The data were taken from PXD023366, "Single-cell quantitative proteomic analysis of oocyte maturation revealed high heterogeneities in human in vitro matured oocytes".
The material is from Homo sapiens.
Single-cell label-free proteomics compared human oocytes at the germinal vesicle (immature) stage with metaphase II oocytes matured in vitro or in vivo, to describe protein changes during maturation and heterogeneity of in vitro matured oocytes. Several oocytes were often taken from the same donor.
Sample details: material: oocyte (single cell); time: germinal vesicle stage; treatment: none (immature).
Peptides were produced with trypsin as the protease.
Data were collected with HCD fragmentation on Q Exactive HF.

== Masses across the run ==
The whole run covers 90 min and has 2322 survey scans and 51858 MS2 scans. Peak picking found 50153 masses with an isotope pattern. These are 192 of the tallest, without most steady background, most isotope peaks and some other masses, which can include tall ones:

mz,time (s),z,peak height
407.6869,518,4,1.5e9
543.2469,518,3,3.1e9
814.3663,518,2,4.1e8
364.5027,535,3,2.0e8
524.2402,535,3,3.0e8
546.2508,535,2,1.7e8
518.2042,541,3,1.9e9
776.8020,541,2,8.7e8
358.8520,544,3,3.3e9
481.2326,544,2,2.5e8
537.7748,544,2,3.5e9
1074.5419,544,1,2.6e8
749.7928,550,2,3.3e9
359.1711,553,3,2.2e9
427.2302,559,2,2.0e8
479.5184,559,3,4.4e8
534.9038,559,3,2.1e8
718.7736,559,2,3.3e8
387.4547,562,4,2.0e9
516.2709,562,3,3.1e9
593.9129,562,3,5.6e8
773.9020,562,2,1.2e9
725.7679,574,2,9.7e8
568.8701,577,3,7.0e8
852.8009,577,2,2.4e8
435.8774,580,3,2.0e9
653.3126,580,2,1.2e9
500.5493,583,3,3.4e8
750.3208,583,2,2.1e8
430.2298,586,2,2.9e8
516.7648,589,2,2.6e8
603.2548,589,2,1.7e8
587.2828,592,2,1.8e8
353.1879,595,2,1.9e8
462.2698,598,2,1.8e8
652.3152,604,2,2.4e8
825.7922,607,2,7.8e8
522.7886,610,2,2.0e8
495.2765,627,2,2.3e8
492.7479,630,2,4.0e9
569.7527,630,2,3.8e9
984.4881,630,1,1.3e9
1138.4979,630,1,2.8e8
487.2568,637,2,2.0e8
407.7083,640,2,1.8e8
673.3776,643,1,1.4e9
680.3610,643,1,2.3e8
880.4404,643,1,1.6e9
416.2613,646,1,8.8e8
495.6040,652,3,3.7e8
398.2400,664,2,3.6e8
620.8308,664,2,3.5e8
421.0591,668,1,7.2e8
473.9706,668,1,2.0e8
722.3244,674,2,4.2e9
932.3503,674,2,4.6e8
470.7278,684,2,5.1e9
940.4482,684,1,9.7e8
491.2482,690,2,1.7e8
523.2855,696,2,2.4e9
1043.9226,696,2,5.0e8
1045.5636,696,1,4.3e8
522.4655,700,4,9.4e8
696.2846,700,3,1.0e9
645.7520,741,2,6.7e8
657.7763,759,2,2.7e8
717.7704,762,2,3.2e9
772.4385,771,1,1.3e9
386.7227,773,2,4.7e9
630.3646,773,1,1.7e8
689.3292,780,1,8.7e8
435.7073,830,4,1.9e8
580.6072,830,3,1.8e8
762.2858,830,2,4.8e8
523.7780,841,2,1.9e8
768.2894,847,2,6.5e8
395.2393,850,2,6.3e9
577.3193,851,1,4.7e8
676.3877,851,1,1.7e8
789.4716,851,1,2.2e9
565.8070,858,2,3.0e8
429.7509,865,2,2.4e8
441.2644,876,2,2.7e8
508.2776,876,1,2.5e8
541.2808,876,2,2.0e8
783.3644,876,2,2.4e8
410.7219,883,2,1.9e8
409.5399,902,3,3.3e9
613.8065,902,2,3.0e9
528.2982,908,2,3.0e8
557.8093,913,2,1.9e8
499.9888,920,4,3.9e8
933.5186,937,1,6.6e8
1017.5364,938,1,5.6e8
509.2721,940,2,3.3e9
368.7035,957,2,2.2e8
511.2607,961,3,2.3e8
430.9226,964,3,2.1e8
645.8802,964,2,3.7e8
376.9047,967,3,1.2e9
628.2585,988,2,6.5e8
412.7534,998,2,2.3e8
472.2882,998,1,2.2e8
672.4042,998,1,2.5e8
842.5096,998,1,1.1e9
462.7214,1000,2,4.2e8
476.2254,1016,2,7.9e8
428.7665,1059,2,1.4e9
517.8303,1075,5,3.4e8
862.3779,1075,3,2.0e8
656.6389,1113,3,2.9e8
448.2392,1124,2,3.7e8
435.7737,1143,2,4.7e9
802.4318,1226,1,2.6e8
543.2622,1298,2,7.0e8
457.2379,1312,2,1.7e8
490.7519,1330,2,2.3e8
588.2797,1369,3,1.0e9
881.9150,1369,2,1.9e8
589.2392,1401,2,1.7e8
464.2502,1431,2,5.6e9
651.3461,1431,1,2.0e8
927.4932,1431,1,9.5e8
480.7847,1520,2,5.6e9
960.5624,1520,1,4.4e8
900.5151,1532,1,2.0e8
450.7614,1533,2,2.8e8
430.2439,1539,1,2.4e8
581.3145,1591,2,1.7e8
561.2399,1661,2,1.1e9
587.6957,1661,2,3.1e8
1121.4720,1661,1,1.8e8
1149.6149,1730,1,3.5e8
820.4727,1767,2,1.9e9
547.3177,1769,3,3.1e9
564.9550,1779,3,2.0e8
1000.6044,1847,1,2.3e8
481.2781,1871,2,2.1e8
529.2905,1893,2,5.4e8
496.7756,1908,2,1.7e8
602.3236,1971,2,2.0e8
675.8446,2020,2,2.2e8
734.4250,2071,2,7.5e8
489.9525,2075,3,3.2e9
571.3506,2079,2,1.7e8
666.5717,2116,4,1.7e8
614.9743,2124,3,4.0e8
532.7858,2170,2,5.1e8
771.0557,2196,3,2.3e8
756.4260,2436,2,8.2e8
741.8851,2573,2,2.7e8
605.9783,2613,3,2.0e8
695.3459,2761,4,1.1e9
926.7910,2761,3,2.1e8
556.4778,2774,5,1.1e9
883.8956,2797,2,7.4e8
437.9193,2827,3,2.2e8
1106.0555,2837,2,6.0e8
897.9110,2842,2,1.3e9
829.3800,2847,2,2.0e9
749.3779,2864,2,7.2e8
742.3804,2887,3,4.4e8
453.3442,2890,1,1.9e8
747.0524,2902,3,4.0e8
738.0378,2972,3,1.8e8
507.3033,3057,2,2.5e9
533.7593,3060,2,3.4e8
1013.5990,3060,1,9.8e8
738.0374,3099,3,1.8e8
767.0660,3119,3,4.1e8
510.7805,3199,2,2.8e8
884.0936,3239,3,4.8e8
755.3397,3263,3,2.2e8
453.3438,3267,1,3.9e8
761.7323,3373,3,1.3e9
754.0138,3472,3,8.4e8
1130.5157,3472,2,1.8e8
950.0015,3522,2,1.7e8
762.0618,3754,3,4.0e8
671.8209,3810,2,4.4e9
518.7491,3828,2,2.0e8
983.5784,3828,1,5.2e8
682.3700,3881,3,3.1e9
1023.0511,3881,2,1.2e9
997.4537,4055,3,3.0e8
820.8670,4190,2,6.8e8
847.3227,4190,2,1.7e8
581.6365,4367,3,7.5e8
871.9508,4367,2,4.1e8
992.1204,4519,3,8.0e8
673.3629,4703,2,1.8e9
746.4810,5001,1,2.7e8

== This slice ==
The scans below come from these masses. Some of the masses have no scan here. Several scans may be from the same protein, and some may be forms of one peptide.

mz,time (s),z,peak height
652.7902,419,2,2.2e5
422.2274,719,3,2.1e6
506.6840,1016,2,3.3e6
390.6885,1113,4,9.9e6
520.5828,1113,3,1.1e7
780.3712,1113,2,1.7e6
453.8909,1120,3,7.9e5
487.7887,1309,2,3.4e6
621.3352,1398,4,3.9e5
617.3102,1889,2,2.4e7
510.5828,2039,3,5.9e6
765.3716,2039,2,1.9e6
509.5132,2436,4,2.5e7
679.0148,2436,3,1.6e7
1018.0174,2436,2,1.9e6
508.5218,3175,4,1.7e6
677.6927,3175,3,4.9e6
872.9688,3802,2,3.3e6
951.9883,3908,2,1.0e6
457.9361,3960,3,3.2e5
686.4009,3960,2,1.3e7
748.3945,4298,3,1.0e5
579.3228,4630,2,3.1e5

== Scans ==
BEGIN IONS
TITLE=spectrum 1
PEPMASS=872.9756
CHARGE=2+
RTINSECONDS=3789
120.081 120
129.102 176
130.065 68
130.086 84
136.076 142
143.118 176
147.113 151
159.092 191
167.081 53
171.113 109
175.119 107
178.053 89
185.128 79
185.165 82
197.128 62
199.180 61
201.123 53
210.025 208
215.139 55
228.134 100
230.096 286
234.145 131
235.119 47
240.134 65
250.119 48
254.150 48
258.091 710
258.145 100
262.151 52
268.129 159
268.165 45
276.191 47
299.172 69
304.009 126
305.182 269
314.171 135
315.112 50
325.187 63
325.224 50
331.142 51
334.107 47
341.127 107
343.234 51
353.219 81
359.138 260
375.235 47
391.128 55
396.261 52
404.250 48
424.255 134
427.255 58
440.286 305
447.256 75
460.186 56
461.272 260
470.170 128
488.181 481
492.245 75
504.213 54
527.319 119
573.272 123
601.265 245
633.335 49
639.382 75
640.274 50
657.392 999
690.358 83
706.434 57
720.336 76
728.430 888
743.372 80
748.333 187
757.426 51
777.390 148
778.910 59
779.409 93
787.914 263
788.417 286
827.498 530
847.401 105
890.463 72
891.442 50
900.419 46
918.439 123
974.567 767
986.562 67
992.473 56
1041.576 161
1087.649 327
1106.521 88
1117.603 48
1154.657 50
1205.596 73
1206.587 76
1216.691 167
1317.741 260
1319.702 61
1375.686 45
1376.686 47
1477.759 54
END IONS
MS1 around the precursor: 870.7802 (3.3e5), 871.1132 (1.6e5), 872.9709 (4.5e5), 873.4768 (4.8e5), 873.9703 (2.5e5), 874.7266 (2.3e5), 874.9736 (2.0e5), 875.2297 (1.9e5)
Peptide: GLPC(cam)TELFVAPVGVASK
Confidence: probable
From: Ladinin-1 (LAD1, O00515)
Fragment matches: 120.081: immonium F; 129.102: y1-H2O; 130.086: y1-NH3; 143.118: a2; 147.113: y1; 171.113: b2; 197.128: int(PV); 228.134: int(GVA); 230.096: int(PC(cam)-CO); 234.145: y2; 240.134: int(VAS-H2O); 254.150: int(PVG); 258.091: int(PC(cam)); 258.145: int(VAS); 268.165: b3; 305.182: y3; 325.187: int(APVG); 341.127: int(PC(cam)T-H2O); 353.219: int(PVGV); 359.138: int(PC(cam)T); 391.128: int(C(cam)TE); 404.250: y4; 424.255: int(PVGVA); 461.272: y5; 488.181: int(PC(cam)TE); 504.213: int(C(cam)TEL); 601.265: int(PC(cam)TEL); 639.382: y7-H2O; 640.274: b6-H2O; 657.392: y7; 728.430: y8; 748.333: int(PC(cam)TELF); 778.910: y15-H2O(2+); 779.409: y15-NH3(2+); 787.914: y15(2+); 788.417: y15(2+) M+1; 827.498: y9; 900.419: b8-H2O; 918.439: b8; 974.567: y10; 1087.649: y11; 1216.691: y12; 1317.741: y13; 1477.759: y14

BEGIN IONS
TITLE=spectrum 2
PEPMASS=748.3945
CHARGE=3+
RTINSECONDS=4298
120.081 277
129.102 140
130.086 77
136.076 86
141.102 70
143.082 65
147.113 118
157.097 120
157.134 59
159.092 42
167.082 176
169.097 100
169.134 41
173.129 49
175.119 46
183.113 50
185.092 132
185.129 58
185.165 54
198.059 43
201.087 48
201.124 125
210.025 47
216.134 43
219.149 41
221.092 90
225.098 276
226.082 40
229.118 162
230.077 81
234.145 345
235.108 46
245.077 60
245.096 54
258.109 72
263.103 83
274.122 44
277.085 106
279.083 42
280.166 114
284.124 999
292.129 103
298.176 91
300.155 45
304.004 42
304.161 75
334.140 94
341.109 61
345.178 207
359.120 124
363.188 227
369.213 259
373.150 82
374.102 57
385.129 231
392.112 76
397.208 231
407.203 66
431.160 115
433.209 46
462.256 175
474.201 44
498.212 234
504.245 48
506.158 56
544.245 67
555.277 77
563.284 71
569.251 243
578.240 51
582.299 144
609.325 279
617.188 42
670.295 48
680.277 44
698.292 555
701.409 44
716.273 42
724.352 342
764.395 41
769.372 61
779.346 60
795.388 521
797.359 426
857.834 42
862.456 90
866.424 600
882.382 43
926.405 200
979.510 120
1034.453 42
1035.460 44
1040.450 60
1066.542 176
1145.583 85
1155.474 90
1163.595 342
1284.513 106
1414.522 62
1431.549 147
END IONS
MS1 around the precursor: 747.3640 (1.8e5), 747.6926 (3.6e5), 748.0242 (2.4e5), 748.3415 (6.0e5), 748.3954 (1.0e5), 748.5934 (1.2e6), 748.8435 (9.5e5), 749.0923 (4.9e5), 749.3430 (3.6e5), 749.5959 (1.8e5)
Peptide: FDQLLAEEKTISAKYAEER as its M+2 isotope
Confidence: possible
Competing matches: SIPNGLHDPSSTYIRQLESK as its M+1 isotope (unlikely)
From: Myosin-9 (MYH9, P35579), if the peptide is right
Fragment matches for the first candidate: 120.081: immonium F; 136.076: immonium Y; 175.119: y1; 235.108: a2; 245.096: b2-H2O; 263.103: b2; 304.161: y2; 373.150: b3-H2O; 433.209: y3; 504.245: b4; 795.388: y6; 866.424: y7; 1066.542: y9

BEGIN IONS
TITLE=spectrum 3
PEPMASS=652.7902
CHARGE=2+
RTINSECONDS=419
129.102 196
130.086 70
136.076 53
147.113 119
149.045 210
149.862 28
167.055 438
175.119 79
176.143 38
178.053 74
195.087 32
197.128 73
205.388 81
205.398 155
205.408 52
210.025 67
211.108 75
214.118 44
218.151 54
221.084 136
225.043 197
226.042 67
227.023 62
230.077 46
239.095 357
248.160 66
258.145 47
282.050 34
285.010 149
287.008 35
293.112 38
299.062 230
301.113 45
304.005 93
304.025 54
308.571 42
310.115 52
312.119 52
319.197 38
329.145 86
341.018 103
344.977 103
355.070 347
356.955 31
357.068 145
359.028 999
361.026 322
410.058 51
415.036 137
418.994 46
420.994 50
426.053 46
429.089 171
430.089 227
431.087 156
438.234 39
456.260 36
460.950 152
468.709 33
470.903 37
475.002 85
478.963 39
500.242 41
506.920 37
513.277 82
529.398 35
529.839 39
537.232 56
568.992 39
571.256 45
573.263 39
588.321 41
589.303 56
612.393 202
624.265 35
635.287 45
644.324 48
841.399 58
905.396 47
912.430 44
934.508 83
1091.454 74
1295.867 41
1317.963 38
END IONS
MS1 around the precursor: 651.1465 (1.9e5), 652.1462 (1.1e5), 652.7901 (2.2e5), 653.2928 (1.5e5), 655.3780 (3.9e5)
Peptide: VNDAM(ox)NMGHTAK
Confidence: probable
From: Ubiquinone biosynthesis protein COQ9, mitochondrial (COQ9, O75208)
Fragment matches: 129.102: y1-H2O; 130.086: y1-NH3; 147.113: y1; 214.118: b2; 218.151: y2; 312.119: b3-NH3; 319.197: y3; 329.145: b3; 456.260: y4; 513.277: y5; 537.232: y10-H2O(2+); 644.324: y6; 841.399: y8-CH4SO; 905.396: y8; 912.430: y9-CH4SO; 1091.454: y10

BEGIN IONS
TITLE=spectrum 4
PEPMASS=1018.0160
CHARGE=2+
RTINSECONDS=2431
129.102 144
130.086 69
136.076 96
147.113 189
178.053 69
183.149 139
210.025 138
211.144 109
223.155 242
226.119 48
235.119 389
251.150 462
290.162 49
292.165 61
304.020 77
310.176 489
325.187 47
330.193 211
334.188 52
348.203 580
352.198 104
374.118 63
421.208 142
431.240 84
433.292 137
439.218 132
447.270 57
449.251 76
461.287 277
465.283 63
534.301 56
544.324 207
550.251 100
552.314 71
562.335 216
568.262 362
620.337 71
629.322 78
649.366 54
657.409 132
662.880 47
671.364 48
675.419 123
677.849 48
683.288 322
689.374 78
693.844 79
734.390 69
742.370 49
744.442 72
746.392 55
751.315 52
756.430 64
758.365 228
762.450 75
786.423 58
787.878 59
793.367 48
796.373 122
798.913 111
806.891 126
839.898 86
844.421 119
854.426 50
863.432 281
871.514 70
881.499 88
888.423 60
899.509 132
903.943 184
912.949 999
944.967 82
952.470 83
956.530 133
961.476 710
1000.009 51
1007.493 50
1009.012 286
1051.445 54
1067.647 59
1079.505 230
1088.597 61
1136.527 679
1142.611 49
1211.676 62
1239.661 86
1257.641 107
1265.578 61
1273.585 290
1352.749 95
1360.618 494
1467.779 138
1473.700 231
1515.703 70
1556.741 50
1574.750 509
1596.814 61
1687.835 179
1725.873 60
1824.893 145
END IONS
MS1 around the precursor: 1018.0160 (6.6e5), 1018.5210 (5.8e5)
Peptide: IPHLTISHGPWIDEEYK
Confidence: confident
From: NACHT, LRR and PYD domains-containing protein 9 (NLRP9, Q7RTR0)
Fragment matches: 129.102: y1-H2O; 130.086: y1-NH3; 136.076: immonium Y; 147.113: y1; 183.149: a2; 211.144: b2; 223.155: int(HL-CO); 235.119: int(PH); 251.150: int(HL); 292.165: y2-H2O; 310.176: y2; 330.193: b3-H2O; 334.188: int(HLT-H2O); 348.203: b3; 352.198: int(HLT); 374.118: int(DEE); 421.208: y3-H2O; 433.292: a4; 439.218: y3; 449.251: int(PHLT); 461.287: b4; 465.283: int(HLTI); 544.324: b5-H2O; 550.251: y4-H2O; 562.335: b5; 568.262: y4; 620.337: b11(2+); 649.366: int(PHLTIS); 657.409: b6-H2O; 675.419: b6; 683.288: y5; 734.390: b13(2+); 744.442: b7-H2O; 762.450: b7; 787.878: y13(2+); 796.373: y6; 798.913: b14(2+); 844.421: y14(2+); 854.426: b15-H2O(2+); 863.432: b15(2+); 871.514: a8; 881.499: b8-H2O; 899.509: b8; 903.943: y15-H2O(2+); 912.949: y15(2+); 944.967: b16(2+); 952.470: y16-H2O(2+); 956.530: b9; 961.476: y16(2+); 1009.012: precursor-H2O(2+); 1079.505: y8; 1136.527: y9; 1211.676: a11; 1239.661: b11; 1273.585: y10; 1352.749: b12; 1360.618: y11; 1467.779: b13; 1473.700: y12; 1556.741: y13-H2O; 1574.750: y13; 1596.814: b14; 1687.835: y14; 1725.873: b15; 1824.893: y15

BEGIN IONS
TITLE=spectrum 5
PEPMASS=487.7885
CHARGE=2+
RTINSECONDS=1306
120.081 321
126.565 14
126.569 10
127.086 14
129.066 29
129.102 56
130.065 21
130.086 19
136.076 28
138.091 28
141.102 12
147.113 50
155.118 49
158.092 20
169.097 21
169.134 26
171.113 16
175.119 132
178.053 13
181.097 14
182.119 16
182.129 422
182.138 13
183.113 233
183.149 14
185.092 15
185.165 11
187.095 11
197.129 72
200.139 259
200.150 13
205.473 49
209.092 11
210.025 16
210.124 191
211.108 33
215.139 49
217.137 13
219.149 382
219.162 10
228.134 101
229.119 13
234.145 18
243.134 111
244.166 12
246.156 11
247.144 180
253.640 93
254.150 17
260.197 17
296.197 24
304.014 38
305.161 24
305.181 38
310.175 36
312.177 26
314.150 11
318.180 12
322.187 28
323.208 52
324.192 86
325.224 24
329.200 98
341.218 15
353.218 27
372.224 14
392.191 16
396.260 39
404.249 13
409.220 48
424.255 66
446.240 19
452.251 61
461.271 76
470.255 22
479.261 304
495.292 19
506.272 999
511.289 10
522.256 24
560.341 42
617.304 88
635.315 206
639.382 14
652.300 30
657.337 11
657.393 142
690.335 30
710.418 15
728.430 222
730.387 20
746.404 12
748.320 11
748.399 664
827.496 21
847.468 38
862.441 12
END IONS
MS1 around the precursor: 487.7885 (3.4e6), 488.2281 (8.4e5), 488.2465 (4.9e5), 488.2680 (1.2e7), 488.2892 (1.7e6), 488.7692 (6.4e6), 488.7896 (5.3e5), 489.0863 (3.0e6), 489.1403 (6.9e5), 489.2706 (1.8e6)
Against scan 1, this peptide measures about 770.37 Da lighter. Shared peaks include that scan's y1, y2, y3, y4, y5, y7, y8 and y9.
Peptide: FVAPVGVASK
Confidence: confident
From: Ladinin-1 (LAD1, O00515)
Fragment matches: 120.081: immonium F; 129.102: y1-H2O; 130.086: y1-NH3; 147.113: y1; 219.149: a2; 228.134: int(GVA); 234.145: y2; 247.144: b2; 254.150: int(PVG); 305.181: y3; 318.180: b3; 329.200: y7(2+); 353.218: int(PVGV); 404.249: y4; 424.255: int(PVGVA); 461.271: y5; 511.289: int(PVGVAS); 560.341: y6; 639.382: y7-H2O; 657.393: y7; 710.418: y8-H2O; 728.430: y8; 827.496: y9

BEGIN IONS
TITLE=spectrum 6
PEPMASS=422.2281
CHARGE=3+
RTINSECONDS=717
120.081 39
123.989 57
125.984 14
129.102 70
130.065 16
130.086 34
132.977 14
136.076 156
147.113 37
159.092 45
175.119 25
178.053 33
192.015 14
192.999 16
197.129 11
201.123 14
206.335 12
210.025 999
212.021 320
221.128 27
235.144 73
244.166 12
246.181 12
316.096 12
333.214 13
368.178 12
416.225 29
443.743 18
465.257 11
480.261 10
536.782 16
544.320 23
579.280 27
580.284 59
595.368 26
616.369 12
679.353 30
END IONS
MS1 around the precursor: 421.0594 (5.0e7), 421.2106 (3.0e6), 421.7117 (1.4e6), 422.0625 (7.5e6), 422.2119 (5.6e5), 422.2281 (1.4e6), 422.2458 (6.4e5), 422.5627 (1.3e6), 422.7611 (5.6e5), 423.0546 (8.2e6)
Peptide: ELRKEEFWK
Confidence: probable
From: NACHT, LRR and PYD domains-containing protein 9 (NLRP9, Q7RTR0)
Fragment matches: 120.081: immonium F; 129.102: y1-H2O; 130.086: y1-NH3; 147.113: y1; 159.092: immonium W; 416.225: precursor-H2O(3+); 480.261: y3

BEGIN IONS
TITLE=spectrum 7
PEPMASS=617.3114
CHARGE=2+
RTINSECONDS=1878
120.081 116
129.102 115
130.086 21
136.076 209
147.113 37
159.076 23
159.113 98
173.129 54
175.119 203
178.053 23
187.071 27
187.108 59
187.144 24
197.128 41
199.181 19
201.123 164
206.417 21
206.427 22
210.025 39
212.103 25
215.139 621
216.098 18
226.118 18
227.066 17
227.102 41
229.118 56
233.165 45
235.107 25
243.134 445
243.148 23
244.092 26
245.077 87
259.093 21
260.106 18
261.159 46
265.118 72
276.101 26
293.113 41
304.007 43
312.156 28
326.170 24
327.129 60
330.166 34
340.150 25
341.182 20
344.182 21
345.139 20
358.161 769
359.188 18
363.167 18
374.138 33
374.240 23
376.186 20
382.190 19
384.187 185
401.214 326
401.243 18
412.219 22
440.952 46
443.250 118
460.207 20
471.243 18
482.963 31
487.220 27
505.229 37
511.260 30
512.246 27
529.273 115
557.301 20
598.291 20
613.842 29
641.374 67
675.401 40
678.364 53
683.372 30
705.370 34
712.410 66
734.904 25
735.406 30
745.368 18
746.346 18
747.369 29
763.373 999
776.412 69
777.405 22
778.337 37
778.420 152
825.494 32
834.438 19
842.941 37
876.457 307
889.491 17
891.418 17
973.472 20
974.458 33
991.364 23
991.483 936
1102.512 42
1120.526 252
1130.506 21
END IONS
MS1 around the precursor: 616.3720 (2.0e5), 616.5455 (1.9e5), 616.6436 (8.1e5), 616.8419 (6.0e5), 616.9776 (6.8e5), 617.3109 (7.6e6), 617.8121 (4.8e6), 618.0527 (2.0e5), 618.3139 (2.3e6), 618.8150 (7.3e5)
Peptide: IEDIFSQPER
Confidence: confident
From: NACHT, LRR and PYD domains-containing protein 9 (NLRP9, Q7RTR0)
Fragment matches: 120.081: immonium F; 175.119: y1; 201.123: int(DI-CO); 215.139: a2; 216.098: int(SQ); 226.118: int(QP); 227.066: int(ED-H2O); 227.102: int(PE); 229.118: int(DI); 233.165: int(IF-CO); 235.107: int(FS); 243.134: b2; 245.077: int(ED); 261.159: int(IF); 330.166: a3; 340.150: b3-H2O; 358.161: b3; 363.167: int(FSQ); 376.186: int(DIF); 382.190: y6(2+); 384.187: y3-NH3; 401.214: y3; 443.250: a4; 471.243: b4; 505.229: int(EDIF); 511.260: y4-H2O; 512.246: y4-NH3; 529.273: y4; 598.291: y5-H2O; 745.368: y6-H2O; 746.346: y6-NH3; 763.373: y6; 876.457: y7; 973.472: y8-H2O; 974.458: y8-NH3; 991.483: y8; 1102.512: y9-H2O; 1120.526: y9

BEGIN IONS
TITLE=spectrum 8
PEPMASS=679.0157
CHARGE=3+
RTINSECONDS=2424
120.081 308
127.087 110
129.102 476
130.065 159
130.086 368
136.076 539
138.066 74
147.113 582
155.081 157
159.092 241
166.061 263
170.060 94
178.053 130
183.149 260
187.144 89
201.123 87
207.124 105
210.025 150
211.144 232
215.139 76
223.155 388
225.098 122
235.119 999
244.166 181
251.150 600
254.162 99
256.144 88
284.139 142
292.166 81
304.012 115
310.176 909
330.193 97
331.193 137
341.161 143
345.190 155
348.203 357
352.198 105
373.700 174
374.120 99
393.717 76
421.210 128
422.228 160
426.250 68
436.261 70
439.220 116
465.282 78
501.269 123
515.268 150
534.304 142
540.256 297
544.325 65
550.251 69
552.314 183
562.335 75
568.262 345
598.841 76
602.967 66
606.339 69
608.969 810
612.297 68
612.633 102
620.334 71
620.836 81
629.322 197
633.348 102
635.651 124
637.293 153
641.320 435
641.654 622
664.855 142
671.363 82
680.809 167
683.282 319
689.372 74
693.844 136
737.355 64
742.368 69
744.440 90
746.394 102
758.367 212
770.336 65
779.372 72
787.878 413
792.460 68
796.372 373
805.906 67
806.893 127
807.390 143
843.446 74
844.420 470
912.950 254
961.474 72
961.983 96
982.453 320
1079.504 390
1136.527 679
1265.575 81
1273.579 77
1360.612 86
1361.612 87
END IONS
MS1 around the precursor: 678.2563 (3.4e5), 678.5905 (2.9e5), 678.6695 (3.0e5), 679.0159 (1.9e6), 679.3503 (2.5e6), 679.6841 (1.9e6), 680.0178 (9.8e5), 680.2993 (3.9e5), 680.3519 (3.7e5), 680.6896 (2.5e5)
The same neutral mass as scan 4, at another charge and at about the same time. Recurring here: scan 4's y8, y9, y10, y11, y13(2+), y14(2+), y15(2+) and y16(2+).
Peptide: IPHLTISHGPWIDEEYK
Confidence: confident
From: NACHT, LRR and PYD domains-containing protein 9 (NLRP9, Q7RTR0)
Fragment matches: 127.087: int(GP-CO); 129.102: y1-H2O; 130.086: y1-NH3; 136.076: immonium Y; 147.113: y1; 155.081: int(GP); 159.092: immonium W; 183.149: a2; 187.144: int(LT-CO); 201.123: int(IS); 207.124: int(PH-CO); 211.144: b2; 215.139: int(LT); 223.155: int(HL-CO); 225.098: int(SH); 235.119: int(PH); 251.150: int(HL); 256.144: int(PW-CO); 284.139: int(PW); 292.166: y2-H2O; 310.176: y2; 330.193: b3-H2O; 341.161: int(GPW); 348.203: b3; 352.198: int(HLT); 374.120: int(DEE); 421.210: y3-H2O; 439.220: y3; 465.282: int(HLTI); 540.256: y8(2+); 544.325: b5-H2O; 550.251: y4-H2O; 562.335: b5; 568.262: y4; 608.969: y15(3+); 620.334: b11(2+); 620.836: b11(2+) M+1; 637.293: y10(2+); 641.320: y16(3+); 641.654: y16(3+) M+1; 680.809: y11(2+); 683.282: y5; 737.355: y12(2+); 744.440: b7-H2O; 770.336: int(PWIDEE); 779.372: y13-NH3(2+); 787.878: y13(2+); 796.372: y6; 844.420: y14(2+); 912.950: y15(2+); 961.474: y16(2+); 961.983: y16(2+) M+1; 982.453: y7; 1079.504: y8; 1136.527: y9; 1273.579: y10; 1360.612: y11; 1361.612: y11 M+1

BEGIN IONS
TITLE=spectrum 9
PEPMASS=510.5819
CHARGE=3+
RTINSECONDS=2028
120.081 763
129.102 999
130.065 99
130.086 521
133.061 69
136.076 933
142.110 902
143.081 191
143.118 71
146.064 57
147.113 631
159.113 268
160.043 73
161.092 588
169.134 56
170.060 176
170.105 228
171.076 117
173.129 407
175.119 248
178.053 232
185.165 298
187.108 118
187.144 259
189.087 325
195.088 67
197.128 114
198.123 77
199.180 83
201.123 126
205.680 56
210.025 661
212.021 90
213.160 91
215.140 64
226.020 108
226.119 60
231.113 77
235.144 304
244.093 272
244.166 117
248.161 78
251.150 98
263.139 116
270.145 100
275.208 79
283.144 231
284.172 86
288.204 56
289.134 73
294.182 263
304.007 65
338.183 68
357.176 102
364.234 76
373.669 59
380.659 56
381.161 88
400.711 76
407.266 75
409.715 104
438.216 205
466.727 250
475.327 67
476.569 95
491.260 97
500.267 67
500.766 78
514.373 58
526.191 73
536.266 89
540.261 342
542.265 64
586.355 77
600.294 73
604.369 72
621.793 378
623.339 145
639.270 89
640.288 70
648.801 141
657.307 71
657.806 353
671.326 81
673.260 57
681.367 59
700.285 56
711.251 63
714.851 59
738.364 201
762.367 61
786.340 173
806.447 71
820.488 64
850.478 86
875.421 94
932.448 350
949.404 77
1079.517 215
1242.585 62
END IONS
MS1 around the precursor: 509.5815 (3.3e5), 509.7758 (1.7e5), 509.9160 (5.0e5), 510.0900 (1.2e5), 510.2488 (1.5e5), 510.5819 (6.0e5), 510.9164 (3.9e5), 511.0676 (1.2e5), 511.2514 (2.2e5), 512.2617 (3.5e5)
Peptide: TSVYFGHDSELFK
Confidence: confident
From: NACHT, LRR and PYD domains-containing protein 9 (NLRP9, Q7RTR0)
Fragment matches: 120.081: immonium F; 129.102: y1-H2O; 130.086: y1-NH3; 136.076: immonium Y; 147.113: y1; 161.092: a2; 171.076: b2-H2O; 189.087: b2; 270.145: b3-H2O; 294.182: y2; 407.266: y3; 438.216: y7(2+); 466.727: y8(2+); 540.261: y9(2+); 621.793: y10(2+); 623.339: y5; 671.326: y11(2+); 738.364: y6; 875.421: y7; 932.448: y8; 1079.517: y9; 1242.585: y10

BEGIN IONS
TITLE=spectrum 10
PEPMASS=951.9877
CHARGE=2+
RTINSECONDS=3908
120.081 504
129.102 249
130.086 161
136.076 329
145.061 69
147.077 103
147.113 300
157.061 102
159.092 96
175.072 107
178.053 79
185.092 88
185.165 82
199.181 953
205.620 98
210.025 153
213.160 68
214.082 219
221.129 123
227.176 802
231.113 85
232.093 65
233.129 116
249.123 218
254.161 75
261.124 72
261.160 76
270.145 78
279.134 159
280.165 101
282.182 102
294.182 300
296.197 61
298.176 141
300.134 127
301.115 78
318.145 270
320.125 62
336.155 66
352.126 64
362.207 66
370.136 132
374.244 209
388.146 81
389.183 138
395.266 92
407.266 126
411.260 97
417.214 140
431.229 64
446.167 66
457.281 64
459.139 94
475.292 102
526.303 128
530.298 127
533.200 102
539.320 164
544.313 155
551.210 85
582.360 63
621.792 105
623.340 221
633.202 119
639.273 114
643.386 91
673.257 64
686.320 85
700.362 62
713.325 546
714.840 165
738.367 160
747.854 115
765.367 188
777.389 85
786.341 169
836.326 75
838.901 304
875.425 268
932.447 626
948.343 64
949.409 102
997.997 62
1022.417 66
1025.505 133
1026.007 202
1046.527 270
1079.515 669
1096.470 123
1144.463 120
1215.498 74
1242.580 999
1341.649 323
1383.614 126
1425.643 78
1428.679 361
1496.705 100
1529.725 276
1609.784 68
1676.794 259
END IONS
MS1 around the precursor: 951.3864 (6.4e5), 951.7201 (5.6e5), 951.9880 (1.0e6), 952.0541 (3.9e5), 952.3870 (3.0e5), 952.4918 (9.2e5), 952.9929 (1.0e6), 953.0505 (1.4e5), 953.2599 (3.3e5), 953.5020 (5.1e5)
Against scan 9, the neutral mass is about 373.24 Da heavier. Shared peaks include that scan's y3, y5, y6, y7, y8, y9, y10 and y10(2+).
Peptide: LIFTSVYFGHDSELFK
Confidence: confident
From: NACHT, LRR and PYD domains-containing protein 9 (NLRP9, Q7RTR0)
Fragment matches: 120.081: immonium F; 129.102: y1-H2O; 130.086: y1-NH3; 136.076: immonium Y; 147.113: y1; 199.181: a2; 221.129: int(FT-CO); 227.176: b2; 231.113: int(FT-H2O); 249.123: int(FT); 261.160: int(IF); 294.182: y2; 318.145: int(FTS-H2O); 336.155: int(FTS); 362.207: int(IFT); 374.244: b3; 407.266: y3; 457.281: b4-H2O; 475.292: b4; 544.313: b5-H2O; 621.792: y10(2+); 623.340: y5; 643.386: b6-H2O; 714.840: y12(2+); 738.367: y6; 765.367: y13(2+); 838.901: y14(2+); 875.425: y7; 932.447: y8; 1079.515: y9; 1242.580: y10; 1341.649: y11; 1428.679: y12; 1496.705: b13; 1529.725: y13; 1609.784: b14; 1676.794: y14

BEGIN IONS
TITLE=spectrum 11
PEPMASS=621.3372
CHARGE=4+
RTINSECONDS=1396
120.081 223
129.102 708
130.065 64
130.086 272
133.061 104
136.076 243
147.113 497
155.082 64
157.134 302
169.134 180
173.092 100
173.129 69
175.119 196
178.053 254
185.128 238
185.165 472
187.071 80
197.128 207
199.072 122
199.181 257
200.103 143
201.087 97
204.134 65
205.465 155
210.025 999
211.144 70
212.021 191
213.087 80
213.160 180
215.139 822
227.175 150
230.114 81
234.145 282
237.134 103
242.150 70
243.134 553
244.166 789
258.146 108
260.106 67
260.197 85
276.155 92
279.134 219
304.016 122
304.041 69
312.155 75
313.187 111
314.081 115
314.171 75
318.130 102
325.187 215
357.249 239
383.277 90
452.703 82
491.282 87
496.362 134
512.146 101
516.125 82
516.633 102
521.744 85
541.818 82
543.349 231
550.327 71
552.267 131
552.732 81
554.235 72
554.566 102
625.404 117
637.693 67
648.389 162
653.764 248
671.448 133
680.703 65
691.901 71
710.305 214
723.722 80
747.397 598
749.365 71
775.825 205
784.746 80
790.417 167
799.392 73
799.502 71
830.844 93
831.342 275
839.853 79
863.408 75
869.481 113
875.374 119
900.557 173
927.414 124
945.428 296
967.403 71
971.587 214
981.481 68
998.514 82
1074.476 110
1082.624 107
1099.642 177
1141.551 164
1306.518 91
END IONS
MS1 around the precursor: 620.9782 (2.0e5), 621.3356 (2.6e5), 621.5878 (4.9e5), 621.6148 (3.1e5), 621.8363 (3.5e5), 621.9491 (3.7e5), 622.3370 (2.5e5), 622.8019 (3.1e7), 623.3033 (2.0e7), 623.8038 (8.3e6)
Peptide: LEAEEGRNSLSPVQATQKPLVSK as its M+1 isotope
Confidence: possible
Competing matches: LEAEEGRN(deam)SLSPVQATQKPLVSK (possible)
From: Ladinin-1 (LAD1, O00515)
Fragment matches for the first candidate: 129.102: y1-H2O; 130.086: y1-NH3; 147.113: y1; 215.139: a2; 234.145: y2; 243.134: b2; 314.171: b3; 325.187: int(PVQ); 541.818: y10-NH3(2+); 543.349: y5; 550.327: y10(2+); 648.389: y12(2+); 671.448: y6; 691.901: y13(2+); 799.502: y7; 900.557: y8; 971.587: y9; 1082.624: y10-NH3; 1099.642: y10

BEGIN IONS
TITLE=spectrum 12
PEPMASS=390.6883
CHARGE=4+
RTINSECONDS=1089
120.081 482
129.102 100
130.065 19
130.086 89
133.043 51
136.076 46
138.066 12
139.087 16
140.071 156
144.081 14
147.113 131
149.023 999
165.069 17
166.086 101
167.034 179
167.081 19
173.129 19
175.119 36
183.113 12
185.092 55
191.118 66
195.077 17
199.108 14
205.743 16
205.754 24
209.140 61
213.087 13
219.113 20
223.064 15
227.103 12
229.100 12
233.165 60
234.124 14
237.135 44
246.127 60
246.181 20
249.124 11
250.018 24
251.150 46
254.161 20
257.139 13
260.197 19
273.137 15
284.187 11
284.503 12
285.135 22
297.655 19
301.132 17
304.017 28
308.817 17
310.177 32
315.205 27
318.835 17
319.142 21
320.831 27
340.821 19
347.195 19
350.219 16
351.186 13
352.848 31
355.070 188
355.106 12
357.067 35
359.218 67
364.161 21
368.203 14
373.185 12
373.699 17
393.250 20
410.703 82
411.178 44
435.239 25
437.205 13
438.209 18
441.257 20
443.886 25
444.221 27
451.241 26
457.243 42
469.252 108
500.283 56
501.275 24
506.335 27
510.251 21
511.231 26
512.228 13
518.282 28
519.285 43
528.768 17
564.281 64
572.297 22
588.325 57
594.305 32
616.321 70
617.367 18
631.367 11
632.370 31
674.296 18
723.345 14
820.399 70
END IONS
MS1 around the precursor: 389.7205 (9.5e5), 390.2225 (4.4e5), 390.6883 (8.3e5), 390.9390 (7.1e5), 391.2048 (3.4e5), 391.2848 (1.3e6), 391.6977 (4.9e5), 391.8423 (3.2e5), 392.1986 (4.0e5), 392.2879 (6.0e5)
Peptide: ETC(cam)LHVPEHFYK
Confidence: confident
From: NACHT, LRR and PYD domains-containing protein 9 (NLRP9, Q7RTR0)
Fragment matches: 120.081: immonium F; 129.102: y1-H2O; 130.086: y1-NH3; 133.043: immonium C(cam); 136.076: immonium Y; 147.113: y1; 213.087: b2-H2O; 297.655: y4(2+); 310.177: y2; 350.219: int(LHV); 352.848: y8(3+); 364.161: int(PEH); 410.703: y6(2+); 411.178: int(C(cam)LH); 443.886: y10(3+); 444.221: y10(3+) M+1; 457.243: y3; 510.251: int(C(cam)LHV); 511.231: int(PEHF); 512.228: int(TC(cam)LH); 528.768: y8(2+); 594.305: y4; 674.296: int(PEHFY); 723.345: y5; 820.399: y6

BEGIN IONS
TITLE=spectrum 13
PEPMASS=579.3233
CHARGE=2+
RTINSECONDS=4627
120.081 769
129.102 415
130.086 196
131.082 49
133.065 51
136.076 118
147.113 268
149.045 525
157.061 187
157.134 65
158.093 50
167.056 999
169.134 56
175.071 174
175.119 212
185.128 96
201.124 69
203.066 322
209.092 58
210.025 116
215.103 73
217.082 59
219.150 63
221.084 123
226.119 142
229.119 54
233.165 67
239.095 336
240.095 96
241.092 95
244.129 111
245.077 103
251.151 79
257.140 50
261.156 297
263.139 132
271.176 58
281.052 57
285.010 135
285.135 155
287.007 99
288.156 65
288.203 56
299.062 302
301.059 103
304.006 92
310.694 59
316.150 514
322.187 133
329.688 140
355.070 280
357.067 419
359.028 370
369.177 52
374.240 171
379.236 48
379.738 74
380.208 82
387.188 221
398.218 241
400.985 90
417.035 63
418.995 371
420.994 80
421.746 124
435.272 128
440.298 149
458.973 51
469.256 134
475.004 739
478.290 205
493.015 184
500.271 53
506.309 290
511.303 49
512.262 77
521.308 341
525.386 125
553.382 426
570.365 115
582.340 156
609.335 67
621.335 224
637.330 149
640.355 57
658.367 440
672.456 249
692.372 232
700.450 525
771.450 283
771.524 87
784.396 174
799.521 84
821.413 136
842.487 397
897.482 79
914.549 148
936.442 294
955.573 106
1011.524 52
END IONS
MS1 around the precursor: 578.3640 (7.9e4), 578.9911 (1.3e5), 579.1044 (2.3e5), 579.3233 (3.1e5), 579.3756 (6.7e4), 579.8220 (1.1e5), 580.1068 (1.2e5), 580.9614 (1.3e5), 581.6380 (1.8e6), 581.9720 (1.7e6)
Peptide: SDLALHFLNK
Confidence: confident
From: T-complex protein 1 subunit delta (CCT4, P50991)
Fragment matches: 120.081: immonium F; 129.102: y1-H2O; 130.086: y1-NH3; 147.113: y1; 175.071: a2; 203.066: b2; 244.129: y2-NH3; 261.156: y2; 288.156: a3; 316.150: b3; 322.187: int(ALH); 329.688: y5(2+); 369.177: b4-H2O; 374.240: y3; 387.188: b4; 398.218: int(LHF); 421.746: y7(2+); 435.272: int(LALH); 469.256: int(ALHF); 478.290: y8(2+); 500.271: b5; 511.303: int(LHFL); 512.262: int(HFLN); 521.308: y4; 609.335: a6; 637.330: b6; 658.367: y5; 771.450: y6; 784.396: b7; 842.487: y7; 897.482: b8; 955.573: y8; 1011.524: b9

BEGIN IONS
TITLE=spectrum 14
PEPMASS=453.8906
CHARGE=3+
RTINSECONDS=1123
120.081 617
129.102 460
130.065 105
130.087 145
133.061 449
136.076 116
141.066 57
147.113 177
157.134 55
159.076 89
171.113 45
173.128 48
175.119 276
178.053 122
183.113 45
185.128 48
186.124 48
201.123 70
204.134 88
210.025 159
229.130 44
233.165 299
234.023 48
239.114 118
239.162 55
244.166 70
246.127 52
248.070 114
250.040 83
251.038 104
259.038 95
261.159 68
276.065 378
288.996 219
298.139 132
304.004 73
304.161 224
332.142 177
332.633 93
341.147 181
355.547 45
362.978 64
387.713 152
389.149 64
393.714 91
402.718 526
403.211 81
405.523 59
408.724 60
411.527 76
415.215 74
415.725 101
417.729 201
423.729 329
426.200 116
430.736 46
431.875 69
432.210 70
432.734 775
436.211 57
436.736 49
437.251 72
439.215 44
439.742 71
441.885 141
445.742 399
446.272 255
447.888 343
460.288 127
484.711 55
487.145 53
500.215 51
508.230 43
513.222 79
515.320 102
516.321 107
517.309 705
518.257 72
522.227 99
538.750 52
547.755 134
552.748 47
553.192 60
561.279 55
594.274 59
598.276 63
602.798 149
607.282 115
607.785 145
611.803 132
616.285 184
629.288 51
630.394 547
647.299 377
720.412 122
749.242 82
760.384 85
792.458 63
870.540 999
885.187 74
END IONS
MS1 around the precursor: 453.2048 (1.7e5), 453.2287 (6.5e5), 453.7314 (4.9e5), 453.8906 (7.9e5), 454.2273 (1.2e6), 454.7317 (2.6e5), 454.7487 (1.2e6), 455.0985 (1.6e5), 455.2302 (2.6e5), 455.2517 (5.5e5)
Peptide: HTVVLEGPDGIGK with a calcium ion in place of two protons (+37.947 Da); the site is not settled
Confidence: unlikely
From: NACHT, LRR and PYD domains-containing protein 9 (NLRP9, Q7RTR0), if the peptide is right
Fragment matches: 129.102: y1-H2O; 130.087: y1-NH3; 147.113: y1; 186.124: y2-H2O; 204.134: y2; 239.114: b2; 332.142: y7-H2O(2+); 332.633: y7-NH3(2+); 341.147: y7(2+); 437.251: b4; 447.888: precursor-H2O(3+); 484.711: b9-H2O(2+); 513.222: b10-H2O(2+); 522.227: b10(2+); 561.279: y11(2+); 598.276: b12-H2O(2+); 602.798: y12-H2O(2+); 607.282: b12(2+); 607.785: b12(2+) M+1; 611.803: y12(2+)

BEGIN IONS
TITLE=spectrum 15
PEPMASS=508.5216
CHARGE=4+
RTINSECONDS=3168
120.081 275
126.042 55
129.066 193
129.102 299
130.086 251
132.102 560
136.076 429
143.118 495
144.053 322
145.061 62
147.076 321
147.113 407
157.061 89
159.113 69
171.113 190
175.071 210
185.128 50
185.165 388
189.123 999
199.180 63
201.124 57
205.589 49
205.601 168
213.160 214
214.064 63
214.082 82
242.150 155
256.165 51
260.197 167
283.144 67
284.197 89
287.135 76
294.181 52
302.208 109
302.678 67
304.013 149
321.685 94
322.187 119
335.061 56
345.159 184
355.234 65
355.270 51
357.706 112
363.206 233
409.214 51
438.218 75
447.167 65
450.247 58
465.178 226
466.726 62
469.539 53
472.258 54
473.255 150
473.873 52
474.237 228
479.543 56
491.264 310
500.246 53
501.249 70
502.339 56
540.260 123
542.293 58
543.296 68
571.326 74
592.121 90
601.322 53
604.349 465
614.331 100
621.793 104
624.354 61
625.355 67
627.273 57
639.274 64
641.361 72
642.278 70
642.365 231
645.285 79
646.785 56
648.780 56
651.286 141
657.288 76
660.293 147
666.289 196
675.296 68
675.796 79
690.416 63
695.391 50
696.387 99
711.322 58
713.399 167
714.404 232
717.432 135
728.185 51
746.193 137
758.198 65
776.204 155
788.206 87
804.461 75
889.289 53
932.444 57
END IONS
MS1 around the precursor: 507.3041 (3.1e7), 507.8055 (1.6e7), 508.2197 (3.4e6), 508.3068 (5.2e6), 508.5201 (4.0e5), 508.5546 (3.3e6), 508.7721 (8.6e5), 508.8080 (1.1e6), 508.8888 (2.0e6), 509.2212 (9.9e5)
Relative to scan 10, this peptide measures about 128.10 Da heavier. Shared peaks include scan 10's y1, y2, y8 and y10(2+). Shifted by that mass: that scan's b2 to 355.270 (b3 here), b3 to 502.339 (b4 here).
Peptide: KLIFTSVYFGHDSELFK
Confidence: probable
From: NACHT, LRR and PYD domains-containing protein 9 (NLRP9, Q7RTR0)
Fragment matches: 120.081: immonium F; 129.102: y1-H2O; 130.086: y1-NH3; 136.076: immonium Y; 147.113: y1; 294.181: y2; 355.270: b3; 438.218: y7(2+); 466.726: y8(2+); 502.339: b4; 540.260: y9(2+); 621.793: y10(2+); 690.416: b6; 932.444: y8

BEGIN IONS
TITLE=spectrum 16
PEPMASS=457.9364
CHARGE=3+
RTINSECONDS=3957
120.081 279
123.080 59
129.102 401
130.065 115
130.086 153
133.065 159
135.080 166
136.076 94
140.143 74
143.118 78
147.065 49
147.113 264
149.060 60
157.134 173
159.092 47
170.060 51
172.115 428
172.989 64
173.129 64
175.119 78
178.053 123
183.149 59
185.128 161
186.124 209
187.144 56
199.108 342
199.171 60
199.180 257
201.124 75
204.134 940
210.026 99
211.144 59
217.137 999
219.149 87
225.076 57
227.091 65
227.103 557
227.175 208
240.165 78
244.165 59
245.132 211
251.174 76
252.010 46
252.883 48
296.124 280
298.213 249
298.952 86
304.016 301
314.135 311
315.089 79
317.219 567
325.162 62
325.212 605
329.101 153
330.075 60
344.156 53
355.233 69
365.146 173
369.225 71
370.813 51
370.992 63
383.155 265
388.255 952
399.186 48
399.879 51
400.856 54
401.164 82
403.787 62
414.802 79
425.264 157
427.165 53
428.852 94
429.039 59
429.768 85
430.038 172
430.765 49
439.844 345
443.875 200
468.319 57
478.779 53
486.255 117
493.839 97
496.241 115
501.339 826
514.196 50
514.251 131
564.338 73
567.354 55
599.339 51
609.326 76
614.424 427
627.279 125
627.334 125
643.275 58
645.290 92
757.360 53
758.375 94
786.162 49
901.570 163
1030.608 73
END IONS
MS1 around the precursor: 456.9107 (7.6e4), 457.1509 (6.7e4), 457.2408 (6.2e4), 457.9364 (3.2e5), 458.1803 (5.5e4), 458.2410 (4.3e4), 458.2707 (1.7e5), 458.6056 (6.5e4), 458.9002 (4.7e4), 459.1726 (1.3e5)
Peptide: MLPESSLLIALGK
Confidence: confident
From: NACHT, LRR and PYD domains-containing protein 9 (NLRP9, Q7RTR0)
Fragment matches: 129.102: y1-H2O; 130.086: y1-NH3; 147.113: y1; 186.124: y2-H2O; 204.134: y2; 217.137: a2; 245.132: b2; 251.174: y5(2+); 296.124: int(PES-H2O); 298.213: int(LIA); 314.135: int(PES); 317.219: y3; 355.233: int(IALG); 388.255: y4; 401.164: int(PESS); 501.339: y5; 514.251: int(PESSL); 564.338: y11(2+); 614.424: y6; 627.279: b6-H2O; 627.334: int(PESSLL); 645.290: b6; 758.375: b7; 901.570: y9; 1030.608: y10

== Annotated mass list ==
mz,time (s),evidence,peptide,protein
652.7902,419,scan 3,VNDAM(ox)NMGHTAK,COQ9
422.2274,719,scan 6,ELRKEEFWK,NLRP9
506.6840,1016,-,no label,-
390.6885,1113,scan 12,ETC(cam)LHVPEHFYK,NLRP9
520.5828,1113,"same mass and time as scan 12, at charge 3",ETC(cam)LHVPEHFYK,NLRP9
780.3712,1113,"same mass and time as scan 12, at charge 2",ETC(cam)LHVPEHFYK,NLRP9
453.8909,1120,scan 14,"HTVVLEGPDGIGK plus a calcium ion in place of two protons (+37.947 Da), site not determined (only a guess)","NLRP9, if the peptide is right"
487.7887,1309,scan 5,FVAPVGVASK,LAD1
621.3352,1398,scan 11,LEAEEGRNSLSPVQATQKPLVSK as its M+1 isotope (uncertain),LAD1
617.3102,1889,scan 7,IEDIFSQPER,NLRP9
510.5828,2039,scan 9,TSVYFGHDSELFK,NLRP9
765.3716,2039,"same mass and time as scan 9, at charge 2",TSVYFGHDSELFK,NLRP9
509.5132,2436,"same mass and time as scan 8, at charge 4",IPHLTISHGPWIDEEYK,NLRP9
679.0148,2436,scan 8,IPHLTISHGPWIDEEYK,NLRP9
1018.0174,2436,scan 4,IPHLTISHGPWIDEEYK,NLRP9
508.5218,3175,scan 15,KLIFTSVYFGHDSELFK,NLRP9
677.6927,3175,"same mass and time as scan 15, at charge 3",KLIFTSVYFGHDSELFK,NLRP9
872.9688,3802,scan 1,GLPC(cam)TELFVAPVGVASK,LAD1
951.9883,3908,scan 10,LIFTSVYFGHDSELFK,NLRP9
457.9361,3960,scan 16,MLPESSLLIALGK,NLRP9
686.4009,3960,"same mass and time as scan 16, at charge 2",MLPESSLLIALGK,NLRP9
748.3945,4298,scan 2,FDQLLAEEKTISAKYAEER as its M+2 isotope (uncertain),"MYH9, if the peptide is right"
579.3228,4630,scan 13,SDLALHFLNK,CCT4

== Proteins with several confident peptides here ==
- Scans 1, 5 and 11: 3 peptides of Ladinin-1 (LAD1, O00515). These scans cover residues 113-135 and 425-441 of its 517 residues.
- Scans 4, 6, 7, 8, 9, 10, 12, 15 and 16: 8 peptides of NACHT, LRR and PYD domains-containing protein 9 (NLRP9, Q7RTR0). These scans cover residues 17-25, 114-125, 213-222, 265-277, 663-679 and 969-985 of its 991 residues. Scan 14 may belong here too.